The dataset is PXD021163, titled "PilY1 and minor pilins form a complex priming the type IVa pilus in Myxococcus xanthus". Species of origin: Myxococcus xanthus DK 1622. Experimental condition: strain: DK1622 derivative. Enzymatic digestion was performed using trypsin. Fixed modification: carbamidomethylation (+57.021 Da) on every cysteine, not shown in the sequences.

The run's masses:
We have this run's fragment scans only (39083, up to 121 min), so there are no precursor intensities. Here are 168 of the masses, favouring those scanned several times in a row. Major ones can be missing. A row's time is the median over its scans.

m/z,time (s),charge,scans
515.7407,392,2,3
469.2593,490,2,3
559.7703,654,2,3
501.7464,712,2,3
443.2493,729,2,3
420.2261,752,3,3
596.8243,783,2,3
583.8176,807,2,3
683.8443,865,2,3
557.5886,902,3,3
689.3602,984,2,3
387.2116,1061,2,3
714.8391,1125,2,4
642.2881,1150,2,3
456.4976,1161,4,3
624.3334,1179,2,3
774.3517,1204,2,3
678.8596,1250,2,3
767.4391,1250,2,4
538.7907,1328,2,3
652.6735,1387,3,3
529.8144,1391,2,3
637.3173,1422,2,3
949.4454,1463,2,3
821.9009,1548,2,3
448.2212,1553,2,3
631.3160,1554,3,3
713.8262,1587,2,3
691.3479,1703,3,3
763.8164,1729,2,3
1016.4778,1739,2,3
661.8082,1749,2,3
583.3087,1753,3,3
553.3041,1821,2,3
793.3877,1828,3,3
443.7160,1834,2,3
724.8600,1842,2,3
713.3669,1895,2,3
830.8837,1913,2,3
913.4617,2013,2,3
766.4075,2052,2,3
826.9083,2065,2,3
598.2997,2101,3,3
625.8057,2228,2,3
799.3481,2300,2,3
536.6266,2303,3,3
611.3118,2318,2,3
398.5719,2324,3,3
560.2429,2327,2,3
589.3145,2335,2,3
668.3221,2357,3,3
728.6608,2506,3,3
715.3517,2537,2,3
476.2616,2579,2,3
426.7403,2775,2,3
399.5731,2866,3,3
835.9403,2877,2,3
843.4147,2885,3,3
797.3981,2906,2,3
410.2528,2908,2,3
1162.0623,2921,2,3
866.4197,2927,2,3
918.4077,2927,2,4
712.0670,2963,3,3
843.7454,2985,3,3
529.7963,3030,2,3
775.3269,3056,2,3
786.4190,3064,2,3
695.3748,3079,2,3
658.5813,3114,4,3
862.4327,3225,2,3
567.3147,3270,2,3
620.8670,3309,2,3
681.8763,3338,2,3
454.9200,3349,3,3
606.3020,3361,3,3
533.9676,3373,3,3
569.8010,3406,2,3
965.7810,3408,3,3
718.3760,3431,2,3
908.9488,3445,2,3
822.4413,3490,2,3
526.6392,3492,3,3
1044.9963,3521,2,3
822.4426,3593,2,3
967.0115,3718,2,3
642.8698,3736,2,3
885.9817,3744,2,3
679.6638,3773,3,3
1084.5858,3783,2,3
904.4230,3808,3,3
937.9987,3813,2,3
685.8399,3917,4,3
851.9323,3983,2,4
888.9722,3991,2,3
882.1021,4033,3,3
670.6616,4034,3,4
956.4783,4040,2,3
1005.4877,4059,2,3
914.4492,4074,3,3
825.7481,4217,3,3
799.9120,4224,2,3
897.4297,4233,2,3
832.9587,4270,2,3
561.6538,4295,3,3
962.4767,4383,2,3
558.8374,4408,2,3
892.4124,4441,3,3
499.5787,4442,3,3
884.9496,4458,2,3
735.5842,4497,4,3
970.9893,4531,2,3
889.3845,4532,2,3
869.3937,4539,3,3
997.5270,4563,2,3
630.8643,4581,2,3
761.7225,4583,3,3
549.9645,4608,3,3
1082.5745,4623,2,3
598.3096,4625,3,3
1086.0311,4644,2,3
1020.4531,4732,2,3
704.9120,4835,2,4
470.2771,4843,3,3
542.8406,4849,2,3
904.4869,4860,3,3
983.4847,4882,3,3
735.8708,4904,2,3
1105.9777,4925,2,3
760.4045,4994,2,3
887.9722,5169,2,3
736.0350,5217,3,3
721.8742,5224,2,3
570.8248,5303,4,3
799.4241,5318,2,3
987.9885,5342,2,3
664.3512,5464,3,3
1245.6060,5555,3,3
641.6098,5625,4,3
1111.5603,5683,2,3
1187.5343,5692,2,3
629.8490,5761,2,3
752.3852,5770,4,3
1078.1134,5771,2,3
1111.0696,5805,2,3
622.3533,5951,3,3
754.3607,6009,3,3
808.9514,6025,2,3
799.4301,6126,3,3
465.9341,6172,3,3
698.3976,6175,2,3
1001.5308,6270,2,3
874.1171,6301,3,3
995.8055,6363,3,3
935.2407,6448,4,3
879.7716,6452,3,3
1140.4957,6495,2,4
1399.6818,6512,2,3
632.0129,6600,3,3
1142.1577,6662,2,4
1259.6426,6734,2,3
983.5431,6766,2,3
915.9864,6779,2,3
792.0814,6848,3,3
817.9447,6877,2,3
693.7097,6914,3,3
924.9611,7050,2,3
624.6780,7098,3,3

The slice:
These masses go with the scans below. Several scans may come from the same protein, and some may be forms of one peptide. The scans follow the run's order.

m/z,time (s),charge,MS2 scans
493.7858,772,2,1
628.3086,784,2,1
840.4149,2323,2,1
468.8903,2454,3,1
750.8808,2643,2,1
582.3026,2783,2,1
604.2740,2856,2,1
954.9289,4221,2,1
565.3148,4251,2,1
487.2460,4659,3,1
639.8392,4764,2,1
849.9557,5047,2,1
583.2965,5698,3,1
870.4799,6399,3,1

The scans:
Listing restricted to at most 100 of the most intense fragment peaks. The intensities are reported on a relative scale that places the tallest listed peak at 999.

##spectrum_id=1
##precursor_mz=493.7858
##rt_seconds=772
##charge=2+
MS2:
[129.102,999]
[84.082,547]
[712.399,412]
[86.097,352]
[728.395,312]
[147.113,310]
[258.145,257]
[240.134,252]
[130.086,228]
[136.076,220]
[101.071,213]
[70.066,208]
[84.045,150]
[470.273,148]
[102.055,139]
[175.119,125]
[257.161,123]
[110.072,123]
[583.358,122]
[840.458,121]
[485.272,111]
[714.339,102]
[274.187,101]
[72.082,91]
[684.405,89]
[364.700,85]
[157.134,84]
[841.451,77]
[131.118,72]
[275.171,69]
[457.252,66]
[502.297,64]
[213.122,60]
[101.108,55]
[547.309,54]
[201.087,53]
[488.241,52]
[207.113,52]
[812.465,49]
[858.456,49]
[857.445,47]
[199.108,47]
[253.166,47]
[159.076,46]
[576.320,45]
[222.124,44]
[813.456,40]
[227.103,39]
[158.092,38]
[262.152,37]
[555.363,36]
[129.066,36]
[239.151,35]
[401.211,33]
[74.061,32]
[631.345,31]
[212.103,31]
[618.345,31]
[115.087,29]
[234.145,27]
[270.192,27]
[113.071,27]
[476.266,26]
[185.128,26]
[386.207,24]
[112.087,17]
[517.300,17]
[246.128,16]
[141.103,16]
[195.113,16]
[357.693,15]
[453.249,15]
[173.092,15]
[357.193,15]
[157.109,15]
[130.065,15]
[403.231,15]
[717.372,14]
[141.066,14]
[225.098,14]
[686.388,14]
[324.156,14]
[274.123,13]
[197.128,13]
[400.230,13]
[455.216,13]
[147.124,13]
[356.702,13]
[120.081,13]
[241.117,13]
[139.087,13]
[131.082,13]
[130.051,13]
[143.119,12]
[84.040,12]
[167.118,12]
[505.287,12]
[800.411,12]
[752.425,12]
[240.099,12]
Match: LRAELEQK, 99%
What each peak is: 84.045: Imm-E-H2O | 84.082: Imm-K-NH3 | 86.097: Imm-L/I | 101.071: Imm-Q | 101.108: Imm-K | 102.055: Imm-E | 112.087: Imm-R-NH3 | 129.102: y_1-H2O | 130.086: y_1-NH3 | 147.113: y_1 | 253.166: b_2-NH3 | 257.161: y_2-H2O | 258.145: y_2-NH3 | 270.192: b_2 | 275.171: y_2 | 356.702: b_6^2 | 386.207: y_3-H2O | 453.249: b_4-NH3 | 470.273: b_4 | 485.272: prec-NH3^2 | 517.300: y_4 | 555.363: a_5 | 583.358: b_5 | 684.405: a_6 | 712.399: b_6 | 717.372: y_6 | 812.465: a_7 | 840.458: b_7

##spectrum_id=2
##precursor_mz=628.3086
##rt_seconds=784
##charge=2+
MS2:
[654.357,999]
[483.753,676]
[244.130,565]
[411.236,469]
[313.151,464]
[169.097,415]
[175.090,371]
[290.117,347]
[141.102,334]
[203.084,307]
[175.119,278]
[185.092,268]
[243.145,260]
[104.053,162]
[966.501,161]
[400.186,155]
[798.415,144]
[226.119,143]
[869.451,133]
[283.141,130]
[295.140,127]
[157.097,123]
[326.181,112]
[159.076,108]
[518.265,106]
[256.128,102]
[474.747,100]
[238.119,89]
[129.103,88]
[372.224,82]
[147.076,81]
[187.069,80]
Match: MASPAGSPANKPQ, 99%
What each peak is: 104.053: Imm-M | 141.102: internal PA-CO | 147.076: y_1 | 157.097: internal SP-CO | 159.076: internal AS | 169.097: internal PA | 175.090: a_2 | 185.092: internal SP | 203.084: b_2 | 226.119: y_2-H2O | 238.119: internal ASP-H2O | 243.145: internal NK | 244.130: y_2 | 256.128: internal ASP | 283.141: internal PAN | 290.117: b_3 | 313.151: internal SPAG | 372.224: y_3 | 411.236: internal PANK | 474.747: y_10-H2O^2 | 483.753: y_10^2 | 518.265: y_11-H2O^2 | 654.357: y_6 | 798.415: y_8 | 869.451: y_9 | 966.501: y_10

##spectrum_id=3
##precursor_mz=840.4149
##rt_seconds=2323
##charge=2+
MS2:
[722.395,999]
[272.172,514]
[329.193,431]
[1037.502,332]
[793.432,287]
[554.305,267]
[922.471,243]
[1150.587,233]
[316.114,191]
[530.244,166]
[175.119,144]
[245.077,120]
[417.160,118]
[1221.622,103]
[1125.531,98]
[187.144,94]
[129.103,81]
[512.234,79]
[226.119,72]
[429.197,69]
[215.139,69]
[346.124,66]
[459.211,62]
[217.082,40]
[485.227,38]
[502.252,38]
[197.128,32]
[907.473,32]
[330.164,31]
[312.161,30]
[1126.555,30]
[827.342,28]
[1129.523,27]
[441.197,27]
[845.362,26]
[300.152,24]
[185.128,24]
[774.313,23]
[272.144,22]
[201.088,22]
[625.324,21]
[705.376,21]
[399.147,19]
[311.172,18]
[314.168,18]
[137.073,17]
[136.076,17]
Match: LTDEALDEAPAPQPGR, 99%
What each peak is: 175.119: y_1 | 185.128: internal AL | 187.144: a_2 | 197.128: b_2-H2O | 201.088: internal EA | 215.139: b_2 | 217.082: internal TD | 226.119: internal PQ | 245.077: internal DE | 316.114: internal DEA | 329.193: y_3 | 330.164: b_3 | 346.124: internal TDE | 417.160: internal TDEA | 429.197: internal DEAL | 441.197: b_4-H2O | 459.211: b_4 | 502.252: a_5 | 512.234: b_5-H2O | 530.244: b_5 | 554.305: y_5 | 625.324: b_6-H2O | 722.395: y_7 | 793.432: y_8 | 922.471: y_9 | 1037.502: y_10 | 1150.587: y_11 | 1221.622: y_12

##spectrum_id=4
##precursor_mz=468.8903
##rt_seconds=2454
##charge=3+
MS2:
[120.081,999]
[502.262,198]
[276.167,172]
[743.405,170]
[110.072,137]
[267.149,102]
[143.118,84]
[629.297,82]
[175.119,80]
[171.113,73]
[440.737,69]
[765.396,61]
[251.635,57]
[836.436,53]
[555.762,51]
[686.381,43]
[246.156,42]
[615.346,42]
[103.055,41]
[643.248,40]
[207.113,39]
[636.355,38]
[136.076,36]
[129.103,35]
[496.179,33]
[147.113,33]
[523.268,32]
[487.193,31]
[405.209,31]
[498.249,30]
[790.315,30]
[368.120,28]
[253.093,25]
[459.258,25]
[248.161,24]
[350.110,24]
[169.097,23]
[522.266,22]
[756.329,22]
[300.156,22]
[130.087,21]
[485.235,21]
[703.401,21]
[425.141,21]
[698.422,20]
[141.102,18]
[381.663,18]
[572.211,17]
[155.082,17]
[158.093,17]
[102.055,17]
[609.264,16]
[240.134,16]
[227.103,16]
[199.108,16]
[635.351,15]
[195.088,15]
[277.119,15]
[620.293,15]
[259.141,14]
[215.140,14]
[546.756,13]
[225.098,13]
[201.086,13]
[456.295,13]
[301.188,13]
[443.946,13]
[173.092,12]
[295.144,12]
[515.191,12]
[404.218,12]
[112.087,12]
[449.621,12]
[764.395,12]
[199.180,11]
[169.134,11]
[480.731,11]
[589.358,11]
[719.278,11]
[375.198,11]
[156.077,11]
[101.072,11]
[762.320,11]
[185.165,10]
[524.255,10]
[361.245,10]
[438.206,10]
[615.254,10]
Match: FFDDHGALPETR, 99%
What each peak is: 102.055: Imm-E | 110.072: Imm-H | 112.087: Imm-R-NH3 | 120.081: Imm-F | 158.093: y_1-NH3 | 175.119: y_1 | 195.088: internal HG | 199.108: internal PE-CO | 225.098: internal DH-CO | 227.103: internal PE | 251.635: y_4^2 | 253.093: internal DH | 259.141: y_2-NH3 | 267.149: a_2 | 276.167: y_2 | 295.144: b_2 | 368.120: internal DDH | 405.209: y_3 | 425.141: internal DDHG | 440.737: y_8^2 | 485.235: y_4-NH3 | 498.249: y_9^2 | 502.262: y_4 | 515.191: internal FDDH | 546.756: y_10-H2O^2 | 555.762: y_10^2 | 615.346: y_5 | 620.293: y_11-H2O^2 | 629.297: y_11^2 | 686.381: y_6 | 719.278: b_6 | 743.405: y_7 | 762.320: a_7 | 790.315: b_7
Likely also present: VAELFEAR [z=2] - 171.113: b_2 | 246.156: y_2 | 300.156: b_3 | 375.198: y_3 | 522.266: y_4 | 635.351: y_5 | 764.395: y_6

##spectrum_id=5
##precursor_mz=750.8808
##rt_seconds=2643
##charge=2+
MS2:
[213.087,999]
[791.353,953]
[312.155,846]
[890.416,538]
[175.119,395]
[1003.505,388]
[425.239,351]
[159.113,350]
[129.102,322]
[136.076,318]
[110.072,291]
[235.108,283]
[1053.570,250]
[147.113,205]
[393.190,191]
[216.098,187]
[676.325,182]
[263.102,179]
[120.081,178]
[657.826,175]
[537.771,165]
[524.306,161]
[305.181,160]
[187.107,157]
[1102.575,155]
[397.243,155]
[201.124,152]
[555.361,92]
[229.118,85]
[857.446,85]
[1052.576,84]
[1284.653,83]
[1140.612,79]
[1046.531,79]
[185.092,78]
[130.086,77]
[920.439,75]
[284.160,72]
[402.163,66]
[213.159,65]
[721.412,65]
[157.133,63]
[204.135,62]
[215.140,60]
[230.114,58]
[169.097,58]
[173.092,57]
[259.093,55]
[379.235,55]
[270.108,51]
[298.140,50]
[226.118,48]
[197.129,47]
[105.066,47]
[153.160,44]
Match: SVPDVLVDGNAETGK, 99%
What each peak is: 129.102: y_1-H2O | 130.086: y_1-NH3 | 147.113: y_1 | 159.113: a_2 | 169.097: b_2-H2O | 187.107: b_2 | 204.135: y_2 | 284.160: b_3 | 305.181: y_3 | 312.155: internal VPD | 425.239: internal PDVL | 524.306: internal PDVLV | 657.826: y_13^2 | 676.325: y_7 | 791.353: y_8 | 890.416: y_9 | 1003.505: y_10 | 1102.575: y_11

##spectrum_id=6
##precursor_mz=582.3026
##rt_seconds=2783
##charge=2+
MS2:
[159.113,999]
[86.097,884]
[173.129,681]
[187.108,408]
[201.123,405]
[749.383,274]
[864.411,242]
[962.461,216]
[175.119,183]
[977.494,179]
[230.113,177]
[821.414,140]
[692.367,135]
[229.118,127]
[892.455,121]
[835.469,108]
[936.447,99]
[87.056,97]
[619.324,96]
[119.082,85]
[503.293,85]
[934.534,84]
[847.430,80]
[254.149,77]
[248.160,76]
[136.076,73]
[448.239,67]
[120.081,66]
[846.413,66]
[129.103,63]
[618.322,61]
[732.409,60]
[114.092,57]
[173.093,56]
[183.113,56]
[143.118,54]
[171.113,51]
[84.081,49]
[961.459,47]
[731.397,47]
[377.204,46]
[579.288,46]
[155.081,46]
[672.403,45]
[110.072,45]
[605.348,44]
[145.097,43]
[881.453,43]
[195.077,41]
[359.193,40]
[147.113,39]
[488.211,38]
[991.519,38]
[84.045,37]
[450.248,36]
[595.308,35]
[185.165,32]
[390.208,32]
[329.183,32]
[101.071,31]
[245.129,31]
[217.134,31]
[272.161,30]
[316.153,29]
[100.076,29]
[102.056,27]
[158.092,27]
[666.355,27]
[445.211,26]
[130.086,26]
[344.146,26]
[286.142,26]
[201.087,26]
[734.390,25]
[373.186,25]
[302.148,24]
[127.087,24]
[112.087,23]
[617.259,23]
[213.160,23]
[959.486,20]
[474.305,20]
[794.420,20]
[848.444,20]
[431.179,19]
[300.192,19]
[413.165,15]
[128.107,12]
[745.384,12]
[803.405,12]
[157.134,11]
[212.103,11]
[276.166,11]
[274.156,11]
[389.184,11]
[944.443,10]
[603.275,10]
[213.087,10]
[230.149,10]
Match: SVIDGPFAETK, 99%
What each peak is: 84.045: Imm-E-H2O | 84.081: Imm-K-NH3 | 86.097: Imm-L/I | 102.056: Imm-E | 120.081: Imm-F | 127.087: internal GP-CO | 129.103: y_1-H2O | 130.086: y_1-NH3 | 147.113: y_1 | 155.081: internal GP | 159.113: a_2 | 173.093: internal AE-CO | 185.165: internal VI-CO | 187.108: b_2 | 201.087: internal AE | 201.123: internal ID-CO | 213.160: internal VI | 217.134: internal PF-CO | 229.118: internal ID | 230.149: y_2-H2O | 245.129: internal PF | 248.160: y_2 | 286.142: internal IDG | 300.192: b_3 | 302.148: internal GPF | 359.193: y_3-H2O | 373.186: internal GPFA | 377.204: y_3 | 445.211: internal PFAE | 448.239: y_4 | 595.308: y_5 | 692.367: y_6 | 749.383: y_7 | 864.411: y_8 | 959.486: y_9-H2O | 977.494: y_9

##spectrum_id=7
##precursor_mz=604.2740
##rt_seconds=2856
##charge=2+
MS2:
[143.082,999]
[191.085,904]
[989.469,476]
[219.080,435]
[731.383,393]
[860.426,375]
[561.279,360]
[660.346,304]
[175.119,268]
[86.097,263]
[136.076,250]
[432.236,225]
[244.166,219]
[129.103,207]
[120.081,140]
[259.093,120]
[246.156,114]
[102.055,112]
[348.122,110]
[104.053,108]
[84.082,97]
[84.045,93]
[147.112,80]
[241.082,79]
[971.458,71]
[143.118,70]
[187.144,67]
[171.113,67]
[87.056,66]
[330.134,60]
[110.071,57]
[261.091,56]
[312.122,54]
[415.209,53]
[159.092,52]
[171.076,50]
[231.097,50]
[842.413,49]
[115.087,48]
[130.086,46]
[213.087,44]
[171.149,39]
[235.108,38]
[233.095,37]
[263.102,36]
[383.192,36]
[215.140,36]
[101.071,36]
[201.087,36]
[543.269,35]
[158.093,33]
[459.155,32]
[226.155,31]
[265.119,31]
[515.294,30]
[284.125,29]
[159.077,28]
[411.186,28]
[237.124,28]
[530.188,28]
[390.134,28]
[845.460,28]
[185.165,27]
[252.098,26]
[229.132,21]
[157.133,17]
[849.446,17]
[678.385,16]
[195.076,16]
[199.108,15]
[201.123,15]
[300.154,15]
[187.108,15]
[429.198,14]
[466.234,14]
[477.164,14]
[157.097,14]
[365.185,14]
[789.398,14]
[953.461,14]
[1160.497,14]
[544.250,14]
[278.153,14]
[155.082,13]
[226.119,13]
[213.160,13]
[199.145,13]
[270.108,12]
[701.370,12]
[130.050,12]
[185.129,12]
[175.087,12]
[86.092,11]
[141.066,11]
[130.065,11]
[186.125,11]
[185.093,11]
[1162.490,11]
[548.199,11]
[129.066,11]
Match: SMEEAVEWAR, 99%
What each peak is: 84.045: Imm-E-H2O | 102.055: Imm-E | 104.053: Imm-M | 143.118: internal AV-CO | 158.093: y_1-NH3 | 159.092: Imm-W | 171.113: internal AV | 175.119: y_1 | 191.085: a_2 | 201.087: internal EA | 219.080: b_2 | 229.132: y_2-NH3 | 231.097: internal EE-CO | 233.095: internal ME-CO | 241.082: internal EE-H2O | 246.156: y_2 | 259.093: internal EE | 261.091: internal ME | 300.154: internal EAV | 348.122: b_3 | 390.134: internal MEE | 415.209: y_3-NH3 | 429.198: internal EEAV | 432.236: y_3 | 459.155: b_4-H2O | 477.164: b_4 | 530.188: b_5-H2O | 543.269: y_4-H2O | 544.250: y_4-NH3 | 548.199: b_5 | 561.279: y_4 | 660.346: y_5 | 731.383: y_6 | 842.413: y_7-H2O | 860.426: y_7 | 971.458: y_8-H2O | 989.469: y_8

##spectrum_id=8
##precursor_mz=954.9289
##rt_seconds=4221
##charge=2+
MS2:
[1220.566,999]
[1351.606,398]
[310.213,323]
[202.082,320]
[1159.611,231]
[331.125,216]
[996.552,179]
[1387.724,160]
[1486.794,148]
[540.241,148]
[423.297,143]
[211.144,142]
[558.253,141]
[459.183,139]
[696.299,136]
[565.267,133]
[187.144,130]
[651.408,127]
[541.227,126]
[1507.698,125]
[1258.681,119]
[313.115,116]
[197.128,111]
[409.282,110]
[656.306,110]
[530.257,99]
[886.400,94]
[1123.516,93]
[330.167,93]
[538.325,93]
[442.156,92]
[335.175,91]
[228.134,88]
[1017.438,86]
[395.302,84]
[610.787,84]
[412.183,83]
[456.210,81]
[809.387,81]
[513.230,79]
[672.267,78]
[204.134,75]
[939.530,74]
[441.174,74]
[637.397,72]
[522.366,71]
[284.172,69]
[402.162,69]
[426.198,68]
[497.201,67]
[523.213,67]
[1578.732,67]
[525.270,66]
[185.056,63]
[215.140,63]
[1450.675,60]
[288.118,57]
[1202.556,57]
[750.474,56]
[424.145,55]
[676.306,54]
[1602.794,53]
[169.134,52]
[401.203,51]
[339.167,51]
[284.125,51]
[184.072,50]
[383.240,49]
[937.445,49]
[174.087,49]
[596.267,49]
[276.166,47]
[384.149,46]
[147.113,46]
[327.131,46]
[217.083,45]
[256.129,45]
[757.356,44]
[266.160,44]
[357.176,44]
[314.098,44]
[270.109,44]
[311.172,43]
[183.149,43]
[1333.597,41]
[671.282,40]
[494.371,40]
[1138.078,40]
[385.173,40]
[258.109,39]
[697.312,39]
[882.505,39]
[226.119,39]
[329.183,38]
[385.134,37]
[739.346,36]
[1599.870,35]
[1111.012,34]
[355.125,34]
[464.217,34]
Match: NSEAGVMPGEQLMTEMGK, 99%
What each peak is: 147.113: y_1 | 174.087: a_2 | 184.072: b_2-H2O | 185.056: b_2-NH3 | 202.082: b_2 | 204.134: y_2 | 217.083: internal SE | 228.134: internal AGV | 258.109: internal EQ | 270.109: internal SEA-H2O | 284.125: internal PGE | 288.118: internal SEA | 313.115: b_3-H2O | 314.098: b_3-NH3 | 331.125: b_3 | 335.175: y_3 | 357.176: internal EAGV | 384.149: b_4-H2O | 385.134: b_4-NH3 | 402.162: b_4 | 412.183: internal PGEQ | 441.174: b_5-H2O | 442.156: b_5-NH3 | 459.183: b_5 | 464.217: y_4 | 525.270: internal PGEQL | 530.257: a_6 | 540.241: b_6-H2O | 541.227: b_6-NH3 | 558.253: b_6 | 565.267: y_5 | 610.787: y_11^2 | 656.306: internal PGEQLM | 671.282: b_7-H2O | 672.267: b_7-NH3 | 676.306: y_12^2 | 696.299: y_6 | 809.387: y_7 | 937.445: y_8 | 1123.516: y_10 | 1202.556: y_11-H2O | 1220.566: y_11 | 1333.597: y_12-H2O | 1351.606: y_12 | 1450.675: y_13 | 1507.698: y_14 | 1578.732: y_15
Likely also present: LPVIVEVYGGPTTTVVHK [z=2] - 211.144: b_2 | 284.172: y_2 | 310.213: b_3 | 383.240: y_3 | 423.297: b_4 | 522.366: b_5 | 651.408: b_6 | 750.474: b_7 | 882.505: y_8 | 939.530: y_9 | 996.552: y_10 | 1159.611: y_11 | 1258.681: y_12 | 1387.724: y_13 | 1486.794: y_14 | 1599.870: y_15

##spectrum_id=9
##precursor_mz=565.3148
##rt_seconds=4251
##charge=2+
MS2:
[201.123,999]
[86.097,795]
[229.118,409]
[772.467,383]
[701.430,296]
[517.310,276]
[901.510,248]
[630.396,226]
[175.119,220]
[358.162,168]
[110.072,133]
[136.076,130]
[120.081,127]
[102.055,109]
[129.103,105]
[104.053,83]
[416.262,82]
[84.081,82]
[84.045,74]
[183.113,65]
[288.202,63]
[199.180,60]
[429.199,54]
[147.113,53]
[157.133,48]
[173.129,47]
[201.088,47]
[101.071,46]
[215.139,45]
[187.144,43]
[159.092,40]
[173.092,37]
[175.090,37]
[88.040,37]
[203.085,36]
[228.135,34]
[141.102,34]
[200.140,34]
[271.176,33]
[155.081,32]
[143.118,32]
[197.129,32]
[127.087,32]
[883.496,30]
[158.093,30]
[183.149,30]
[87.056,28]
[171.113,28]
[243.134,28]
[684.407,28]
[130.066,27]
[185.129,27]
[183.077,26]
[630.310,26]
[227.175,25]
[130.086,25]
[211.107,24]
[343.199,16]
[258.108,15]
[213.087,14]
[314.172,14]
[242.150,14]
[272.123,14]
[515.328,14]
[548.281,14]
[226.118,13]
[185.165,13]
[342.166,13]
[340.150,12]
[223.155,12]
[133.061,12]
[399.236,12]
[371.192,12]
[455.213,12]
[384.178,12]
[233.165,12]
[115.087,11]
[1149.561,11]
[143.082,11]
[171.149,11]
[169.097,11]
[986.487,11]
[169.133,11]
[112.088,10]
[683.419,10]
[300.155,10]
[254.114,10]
Match: DLEAALTQLR, 99%
What each peak is: 84.045: Imm-E-H2O | 86.097: Imm-L/I | 88.040: a_1 | 101.071: Imm-Q | 102.055: Imm-E | 112.088: Imm-R-NH3 | 115.087: internal AA-CO | 143.082: internal AA | 157.133: internal AL-CO | 158.093: y_1-NH3 | 173.092: internal EA-CO | 175.119: y_1 | 183.077: internal EA-H2O | 185.129: internal AL | 187.144: internal LT-CO | 197.129: internal LT-H2O | 201.088: internal EA | 201.123: a_2 | 211.107: b_2-H2O | 215.139: internal LT | 229.118: b_2 | 242.150: internal QL | 243.134: internal LE | 254.114: internal EAA-H2O | 271.176: y_2-NH3 | 272.123: internal EAA | 288.202: y_2 | 314.172: internal LEA | 340.150: b_3-H2O | 343.199: internal LTQ | 358.162: b_3 | 399.236: y_3-NH3 | 416.262: y_3 | 429.199: b_4 | 517.310: y_4 | 630.396: y_5 | 683.419: y_6-H2O | 684.407: y_6-NH3 | 701.430: y_6 | 772.467: y_7 | 883.496: y_8-H2O | 901.510: y_8

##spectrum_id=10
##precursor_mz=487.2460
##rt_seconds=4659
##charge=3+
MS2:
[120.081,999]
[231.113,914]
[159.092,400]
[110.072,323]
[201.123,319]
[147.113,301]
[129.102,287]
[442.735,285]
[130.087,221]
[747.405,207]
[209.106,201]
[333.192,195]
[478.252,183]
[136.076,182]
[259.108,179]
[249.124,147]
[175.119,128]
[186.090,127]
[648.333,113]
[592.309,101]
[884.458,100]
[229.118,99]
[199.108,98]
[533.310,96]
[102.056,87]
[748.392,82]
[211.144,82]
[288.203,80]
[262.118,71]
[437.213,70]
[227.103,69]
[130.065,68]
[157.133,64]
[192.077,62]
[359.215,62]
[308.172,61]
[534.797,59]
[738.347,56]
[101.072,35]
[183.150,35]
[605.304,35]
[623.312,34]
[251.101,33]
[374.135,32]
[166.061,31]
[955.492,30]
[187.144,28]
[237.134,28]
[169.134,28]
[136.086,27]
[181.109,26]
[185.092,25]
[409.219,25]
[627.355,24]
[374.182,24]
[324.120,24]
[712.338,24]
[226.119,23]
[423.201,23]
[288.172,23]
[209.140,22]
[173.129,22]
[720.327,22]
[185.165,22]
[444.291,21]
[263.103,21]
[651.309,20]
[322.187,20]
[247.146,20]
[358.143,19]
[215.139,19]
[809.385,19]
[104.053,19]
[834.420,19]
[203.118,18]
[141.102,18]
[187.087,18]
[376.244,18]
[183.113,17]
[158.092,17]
Match: EFDIAHVDSLWK, 99%
What each peak is: 102.056: a_1 | 110.072: Imm-H | 120.081: Imm-F | 129.102: y_1-H2O | 130.087: y_1-NH3 | 147.113: y_1 | 159.092: Imm-W | 173.129: internal SL-CO | 183.113: internal SL-H2O | 201.123: internal SL | 209.140: internal HV-CO | 229.118: internal DI | 237.134: internal HV | 249.124: a_2 | 259.108: b_2-H2O | 263.103: internal FD | 308.172: internal AHV | 322.187: internal IAH | 333.192: y_2 | 374.135: b_3-H2O | 423.201: internal AHVD | 437.213: internal DIAH | 442.735: y_7^2 | 478.252: y_8^2 | 533.310: y_4 | 534.797: y_9^2 | 592.309: y_10^2 | 648.333: y_5 | 747.405: y_6 | 884.458: y_7 | 955.492: y_8

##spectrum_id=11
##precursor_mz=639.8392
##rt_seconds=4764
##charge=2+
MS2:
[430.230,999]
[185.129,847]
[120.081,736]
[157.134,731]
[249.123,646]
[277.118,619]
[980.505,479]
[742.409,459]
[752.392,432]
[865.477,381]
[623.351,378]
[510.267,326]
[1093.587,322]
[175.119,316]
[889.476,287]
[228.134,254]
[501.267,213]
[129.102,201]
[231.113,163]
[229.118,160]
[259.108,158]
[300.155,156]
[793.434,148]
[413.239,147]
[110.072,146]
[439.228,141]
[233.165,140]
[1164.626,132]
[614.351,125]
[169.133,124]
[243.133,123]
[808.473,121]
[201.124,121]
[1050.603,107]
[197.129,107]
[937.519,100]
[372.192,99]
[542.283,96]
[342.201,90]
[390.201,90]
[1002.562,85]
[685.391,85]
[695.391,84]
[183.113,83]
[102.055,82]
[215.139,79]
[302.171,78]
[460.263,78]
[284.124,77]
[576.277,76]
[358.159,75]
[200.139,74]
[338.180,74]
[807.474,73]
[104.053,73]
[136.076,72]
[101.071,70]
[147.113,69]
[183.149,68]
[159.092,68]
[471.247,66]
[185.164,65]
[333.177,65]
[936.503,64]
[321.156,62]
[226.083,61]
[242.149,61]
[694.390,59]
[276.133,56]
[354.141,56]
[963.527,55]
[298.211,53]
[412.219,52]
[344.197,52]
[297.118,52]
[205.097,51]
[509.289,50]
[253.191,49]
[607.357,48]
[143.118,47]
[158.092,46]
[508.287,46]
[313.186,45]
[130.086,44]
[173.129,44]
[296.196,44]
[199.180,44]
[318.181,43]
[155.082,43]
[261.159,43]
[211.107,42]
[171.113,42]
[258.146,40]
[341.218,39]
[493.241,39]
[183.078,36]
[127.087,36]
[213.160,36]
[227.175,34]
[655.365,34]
Match: EFLFGALAPGEK, 99%
What each peak is: 102.055: a_1 | 120.081: Imm-F | 129.102: y_1-H2O | 130.086: y_1-NH3 | 147.113: y_1 | 242.149: internal GAL | 249.123: a_2 | 258.146: y_2-H2O | 259.108: b_2-H2O | 276.133: internal FGA | 277.118: b_2 | 284.124: internal PGE | 313.186: internal GALA | 318.181: internal LFG | 333.177: y_3 | 372.192: b_3-H2O | 390.201: b_3 | 412.219: y_4-H2O | 430.230: y_4 | 501.267: y_5 | 576.277: b_5-H2O | 614.351: y_6 | 685.391: y_7 | 742.409: y_8 | 889.476: y_9 | 1002.562: y_10
Likely also present: LALDLEIATYR [z=2] - 175.119: y_1 | 185.129: b_2 | 298.211: b_3 | 338.180: y_2 | 413.239: b_4 | 439.228: y_3 | 510.267: y_4 | 623.351: y_5 | 655.365: b_6 | 752.392: y_6 | 865.477: y_7 | 980.505: y_8 | 1093.587: y_9 | 1164.626: y_10

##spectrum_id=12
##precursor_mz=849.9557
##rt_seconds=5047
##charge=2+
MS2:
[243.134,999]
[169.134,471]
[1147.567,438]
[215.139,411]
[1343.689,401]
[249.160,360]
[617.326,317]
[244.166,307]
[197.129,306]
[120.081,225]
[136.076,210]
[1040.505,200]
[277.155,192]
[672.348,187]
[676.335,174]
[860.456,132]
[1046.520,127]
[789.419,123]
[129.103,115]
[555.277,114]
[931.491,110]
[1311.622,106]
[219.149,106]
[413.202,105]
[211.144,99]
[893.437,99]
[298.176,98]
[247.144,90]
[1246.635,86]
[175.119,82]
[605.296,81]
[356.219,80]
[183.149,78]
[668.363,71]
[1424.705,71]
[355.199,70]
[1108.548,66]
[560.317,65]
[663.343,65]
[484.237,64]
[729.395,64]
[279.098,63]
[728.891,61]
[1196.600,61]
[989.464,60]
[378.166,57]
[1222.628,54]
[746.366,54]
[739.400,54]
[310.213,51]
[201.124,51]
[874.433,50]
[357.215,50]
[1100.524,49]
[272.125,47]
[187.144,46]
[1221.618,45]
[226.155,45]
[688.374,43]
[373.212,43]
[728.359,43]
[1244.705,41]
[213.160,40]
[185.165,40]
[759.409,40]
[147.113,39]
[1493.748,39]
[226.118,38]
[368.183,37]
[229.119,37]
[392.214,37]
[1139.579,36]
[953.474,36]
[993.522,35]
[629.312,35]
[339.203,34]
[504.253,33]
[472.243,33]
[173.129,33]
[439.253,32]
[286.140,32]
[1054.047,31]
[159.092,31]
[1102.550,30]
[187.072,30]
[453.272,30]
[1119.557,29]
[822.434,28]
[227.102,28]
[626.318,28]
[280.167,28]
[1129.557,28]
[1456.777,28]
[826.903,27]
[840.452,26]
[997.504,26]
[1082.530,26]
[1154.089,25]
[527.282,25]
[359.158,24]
Match: LELPVTDAAIATMEPK, 99%
What each peak is: 129.103: y_1-H2O | 147.113: y_1 | 169.134: internal PV-CO | 173.129: internal VT-CO | 183.149: internal LP-CO | 187.072: internal DA | 197.129: internal PV | 201.124: internal VT | 211.144: internal LP | 215.139: a_2 | 226.155: y_2-H2O | 227.102: internal EP | 243.134: b_2 | 244.166: y_2 | 280.167: internal PVT-H2O | 298.176: internal PVT | 310.213: internal LPV | 355.199: y_3-H2O | 356.219: b_3 | 357.215: internal AIAT | 359.158: internal TDAA | 373.212: y_3 | 413.202: internal PVTD | 439.253: internal ELPV | 453.272: b_4 | 504.253: y_4 | 555.277: internal PVTDAA | 605.296: y_5 | 663.343: y_13-H2O^2 | 672.348: y_13^2 | 676.335: y_6 | 728.891: y_14^2 | 729.395: y_14^2 isotope | 789.419: y_7 | 860.456: y_8 | 931.491: y_9 | 1046.520: y_10 | 1129.557: y_11-H2O | 1147.567: y_11 | 1246.635: y_12 | 1343.689: y_13 | 1456.777: y_14

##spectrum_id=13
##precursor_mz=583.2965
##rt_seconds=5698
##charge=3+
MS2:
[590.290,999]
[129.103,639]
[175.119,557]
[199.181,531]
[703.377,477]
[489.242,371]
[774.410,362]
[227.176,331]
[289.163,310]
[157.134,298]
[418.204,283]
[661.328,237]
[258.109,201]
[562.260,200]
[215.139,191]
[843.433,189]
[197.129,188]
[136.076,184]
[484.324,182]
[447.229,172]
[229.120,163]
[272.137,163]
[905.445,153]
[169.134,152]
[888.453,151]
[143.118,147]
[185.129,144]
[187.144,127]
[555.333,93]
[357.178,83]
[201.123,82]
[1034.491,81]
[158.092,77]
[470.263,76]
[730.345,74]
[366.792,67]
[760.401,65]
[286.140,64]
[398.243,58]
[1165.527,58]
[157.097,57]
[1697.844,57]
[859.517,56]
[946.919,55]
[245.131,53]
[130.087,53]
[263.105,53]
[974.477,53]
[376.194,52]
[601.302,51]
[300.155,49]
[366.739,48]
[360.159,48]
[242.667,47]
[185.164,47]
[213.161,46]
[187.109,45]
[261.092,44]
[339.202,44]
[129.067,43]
Match: ILAGEVMEMALTAENR, 99%
What each peak is: 129.067: internal AG | 157.134: internal LA-CO | 158.092: y_1-NH3 | 175.119: y_1 | 185.129: internal LA | 187.144: internal LT-CO | 197.129: internal LT-H2O | 199.181: a_2 | 201.123: internal EV-CO | 215.139: internal LT | 227.176: b_2 | 229.120: internal EV | 258.109: internal AGE | 261.092: internal ME | 272.137: y_2-NH3 | 286.140: internal GEV | 289.163: y_2 | 357.178: internal AGEV | 360.159: internal EVM | 418.204: y_3 | 489.242: y_4 | 590.290: y_5 | 703.377: y_6 | 774.410: y_7 | 843.433: b_8 | 905.445: y_8 | 974.477: b_9 | 1034.491: y_9 | 1165.527: y_10

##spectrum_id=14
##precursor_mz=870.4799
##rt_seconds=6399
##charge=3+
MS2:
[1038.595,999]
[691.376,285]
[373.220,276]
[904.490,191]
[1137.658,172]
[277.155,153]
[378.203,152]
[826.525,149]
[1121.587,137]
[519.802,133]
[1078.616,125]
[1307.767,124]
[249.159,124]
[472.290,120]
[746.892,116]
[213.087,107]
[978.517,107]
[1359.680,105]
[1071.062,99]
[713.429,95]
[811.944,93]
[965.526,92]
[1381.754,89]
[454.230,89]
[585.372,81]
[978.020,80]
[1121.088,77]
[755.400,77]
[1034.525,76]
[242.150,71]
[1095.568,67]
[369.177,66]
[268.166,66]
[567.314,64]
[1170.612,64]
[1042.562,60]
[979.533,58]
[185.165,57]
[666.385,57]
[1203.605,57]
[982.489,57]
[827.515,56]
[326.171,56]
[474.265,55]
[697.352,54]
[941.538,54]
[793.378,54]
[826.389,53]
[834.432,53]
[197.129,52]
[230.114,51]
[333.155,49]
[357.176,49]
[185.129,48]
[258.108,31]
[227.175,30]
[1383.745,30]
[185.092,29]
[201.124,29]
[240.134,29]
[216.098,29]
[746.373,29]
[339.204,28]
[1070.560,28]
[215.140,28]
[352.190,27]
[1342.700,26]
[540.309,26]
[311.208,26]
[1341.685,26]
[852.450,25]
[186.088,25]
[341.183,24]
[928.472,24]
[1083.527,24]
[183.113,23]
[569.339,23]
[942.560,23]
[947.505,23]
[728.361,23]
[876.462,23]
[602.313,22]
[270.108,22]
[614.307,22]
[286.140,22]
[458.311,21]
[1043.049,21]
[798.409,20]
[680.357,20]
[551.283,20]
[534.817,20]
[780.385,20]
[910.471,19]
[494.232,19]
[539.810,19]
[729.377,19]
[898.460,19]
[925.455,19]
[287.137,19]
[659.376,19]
Match: YLTPGDVSIQEVGIVPDIQLVPTR, 99%
What each peak is: 183.113: internal SI-H2O | 185.092: internal PD-CO | 197.129: internal VP | 201.124: internal SI | 213.087: internal PD | 215.140: internal LT | 230.114: internal QE-CO | 242.150: internal IQ | 249.159: a_2 | 258.108: internal QE | 270.108: internal PGD | 277.155: b_2 | 286.140: internal EVG | 326.171: internal PDI | 357.176: internal QEV | 369.177: internal PGDV | 373.220: y_3 | 378.203: b_3 | 454.230: internal PDIQ | 472.290: y_4 | 519.802: y_9^2 | 567.314: internal PDIQL | 569.339: y_10^2 | 585.372: y_5 | 666.385: internal PDIQLV | 713.429: y_6 | 728.361: b_7-H2O | 746.373: b_7 | 826.525: y_7 | 928.472: b_9-H2O | 941.538: y_8 | 1038.595: y_9 | 1137.658: y_10 | 1203.605: b_11 | 1307.767: y_12 | 1341.685: b_13-H2O | 1342.700: b_13-H2O isotope | 1359.680: b_13

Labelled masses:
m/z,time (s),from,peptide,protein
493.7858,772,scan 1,LRAELEQK,DGPF domain protein (Q1CY90)
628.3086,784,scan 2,MASPAGSPANKPQ,Carboxyl-terminal protease family protein (Q1D078)
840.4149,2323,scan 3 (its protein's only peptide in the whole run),LTDEALDEAPAPQPGR,Lantibiotic biosynthesis protein dehydration domain-containing protein (Q1DEW0) (rests on one peptide)
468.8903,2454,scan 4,FFDDHGALPETR,Carboxyl-terminal protease family protein (Q1D078)
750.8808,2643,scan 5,SVPDVLVDGNAETGK,Carboxyl-terminal protease family protein (Q1D078)
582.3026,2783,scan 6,SVIDGPFAETK,DGPF domain protein (Q1CY90)
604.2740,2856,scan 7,SMEEAVEWAR,DGPF domain protein (Q1CY90)
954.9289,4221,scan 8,NSEAGVMPGEQLMTEMGK,DGPF domain protein (Q1CY90)
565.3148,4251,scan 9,DLEAALTQLR,Carboxyl-terminal protease family protein (Q1D078)
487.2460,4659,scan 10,EFDIAHVDSLWK,Carboxyl-terminal protease family protein (Q1D078)
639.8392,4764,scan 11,EFLFGALAPGEK,Carboxyl-terminal protease family protein (Q1D078)
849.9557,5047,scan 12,LELPVTDAAIATMEPK,Carboxyl-terminal protease family protein (Q1D078)
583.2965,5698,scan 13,ILAGEVMEMALTAENR,Carboxyl-terminal protease family protein (Q1D078)
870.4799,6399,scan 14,YLTPGDVSIQEVGIVPDIQLVPTR,Carboxyl-terminal protease family protein (Q1D078)

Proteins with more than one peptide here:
- Scans 1, 6, 7 and 8: 4 peptides of DGPF domain protein (MXAN_6510, Q1CY90). These scans cover residues 12-29, 63-73, 86-95 and 134-141 of its 144 residues.
- Scans 2, 4, 5, 9, 10, 11, 12, 13 and 14: 9 peptides of Carboxyl-terminal protease family protein (MXAN_5808, Q1D078). These scans cover residues 100-114, 125-136, 311-320, 444-467, 655-670, 693-704, 728-739, 861-876 and 1060-1072 of its 1072 residues.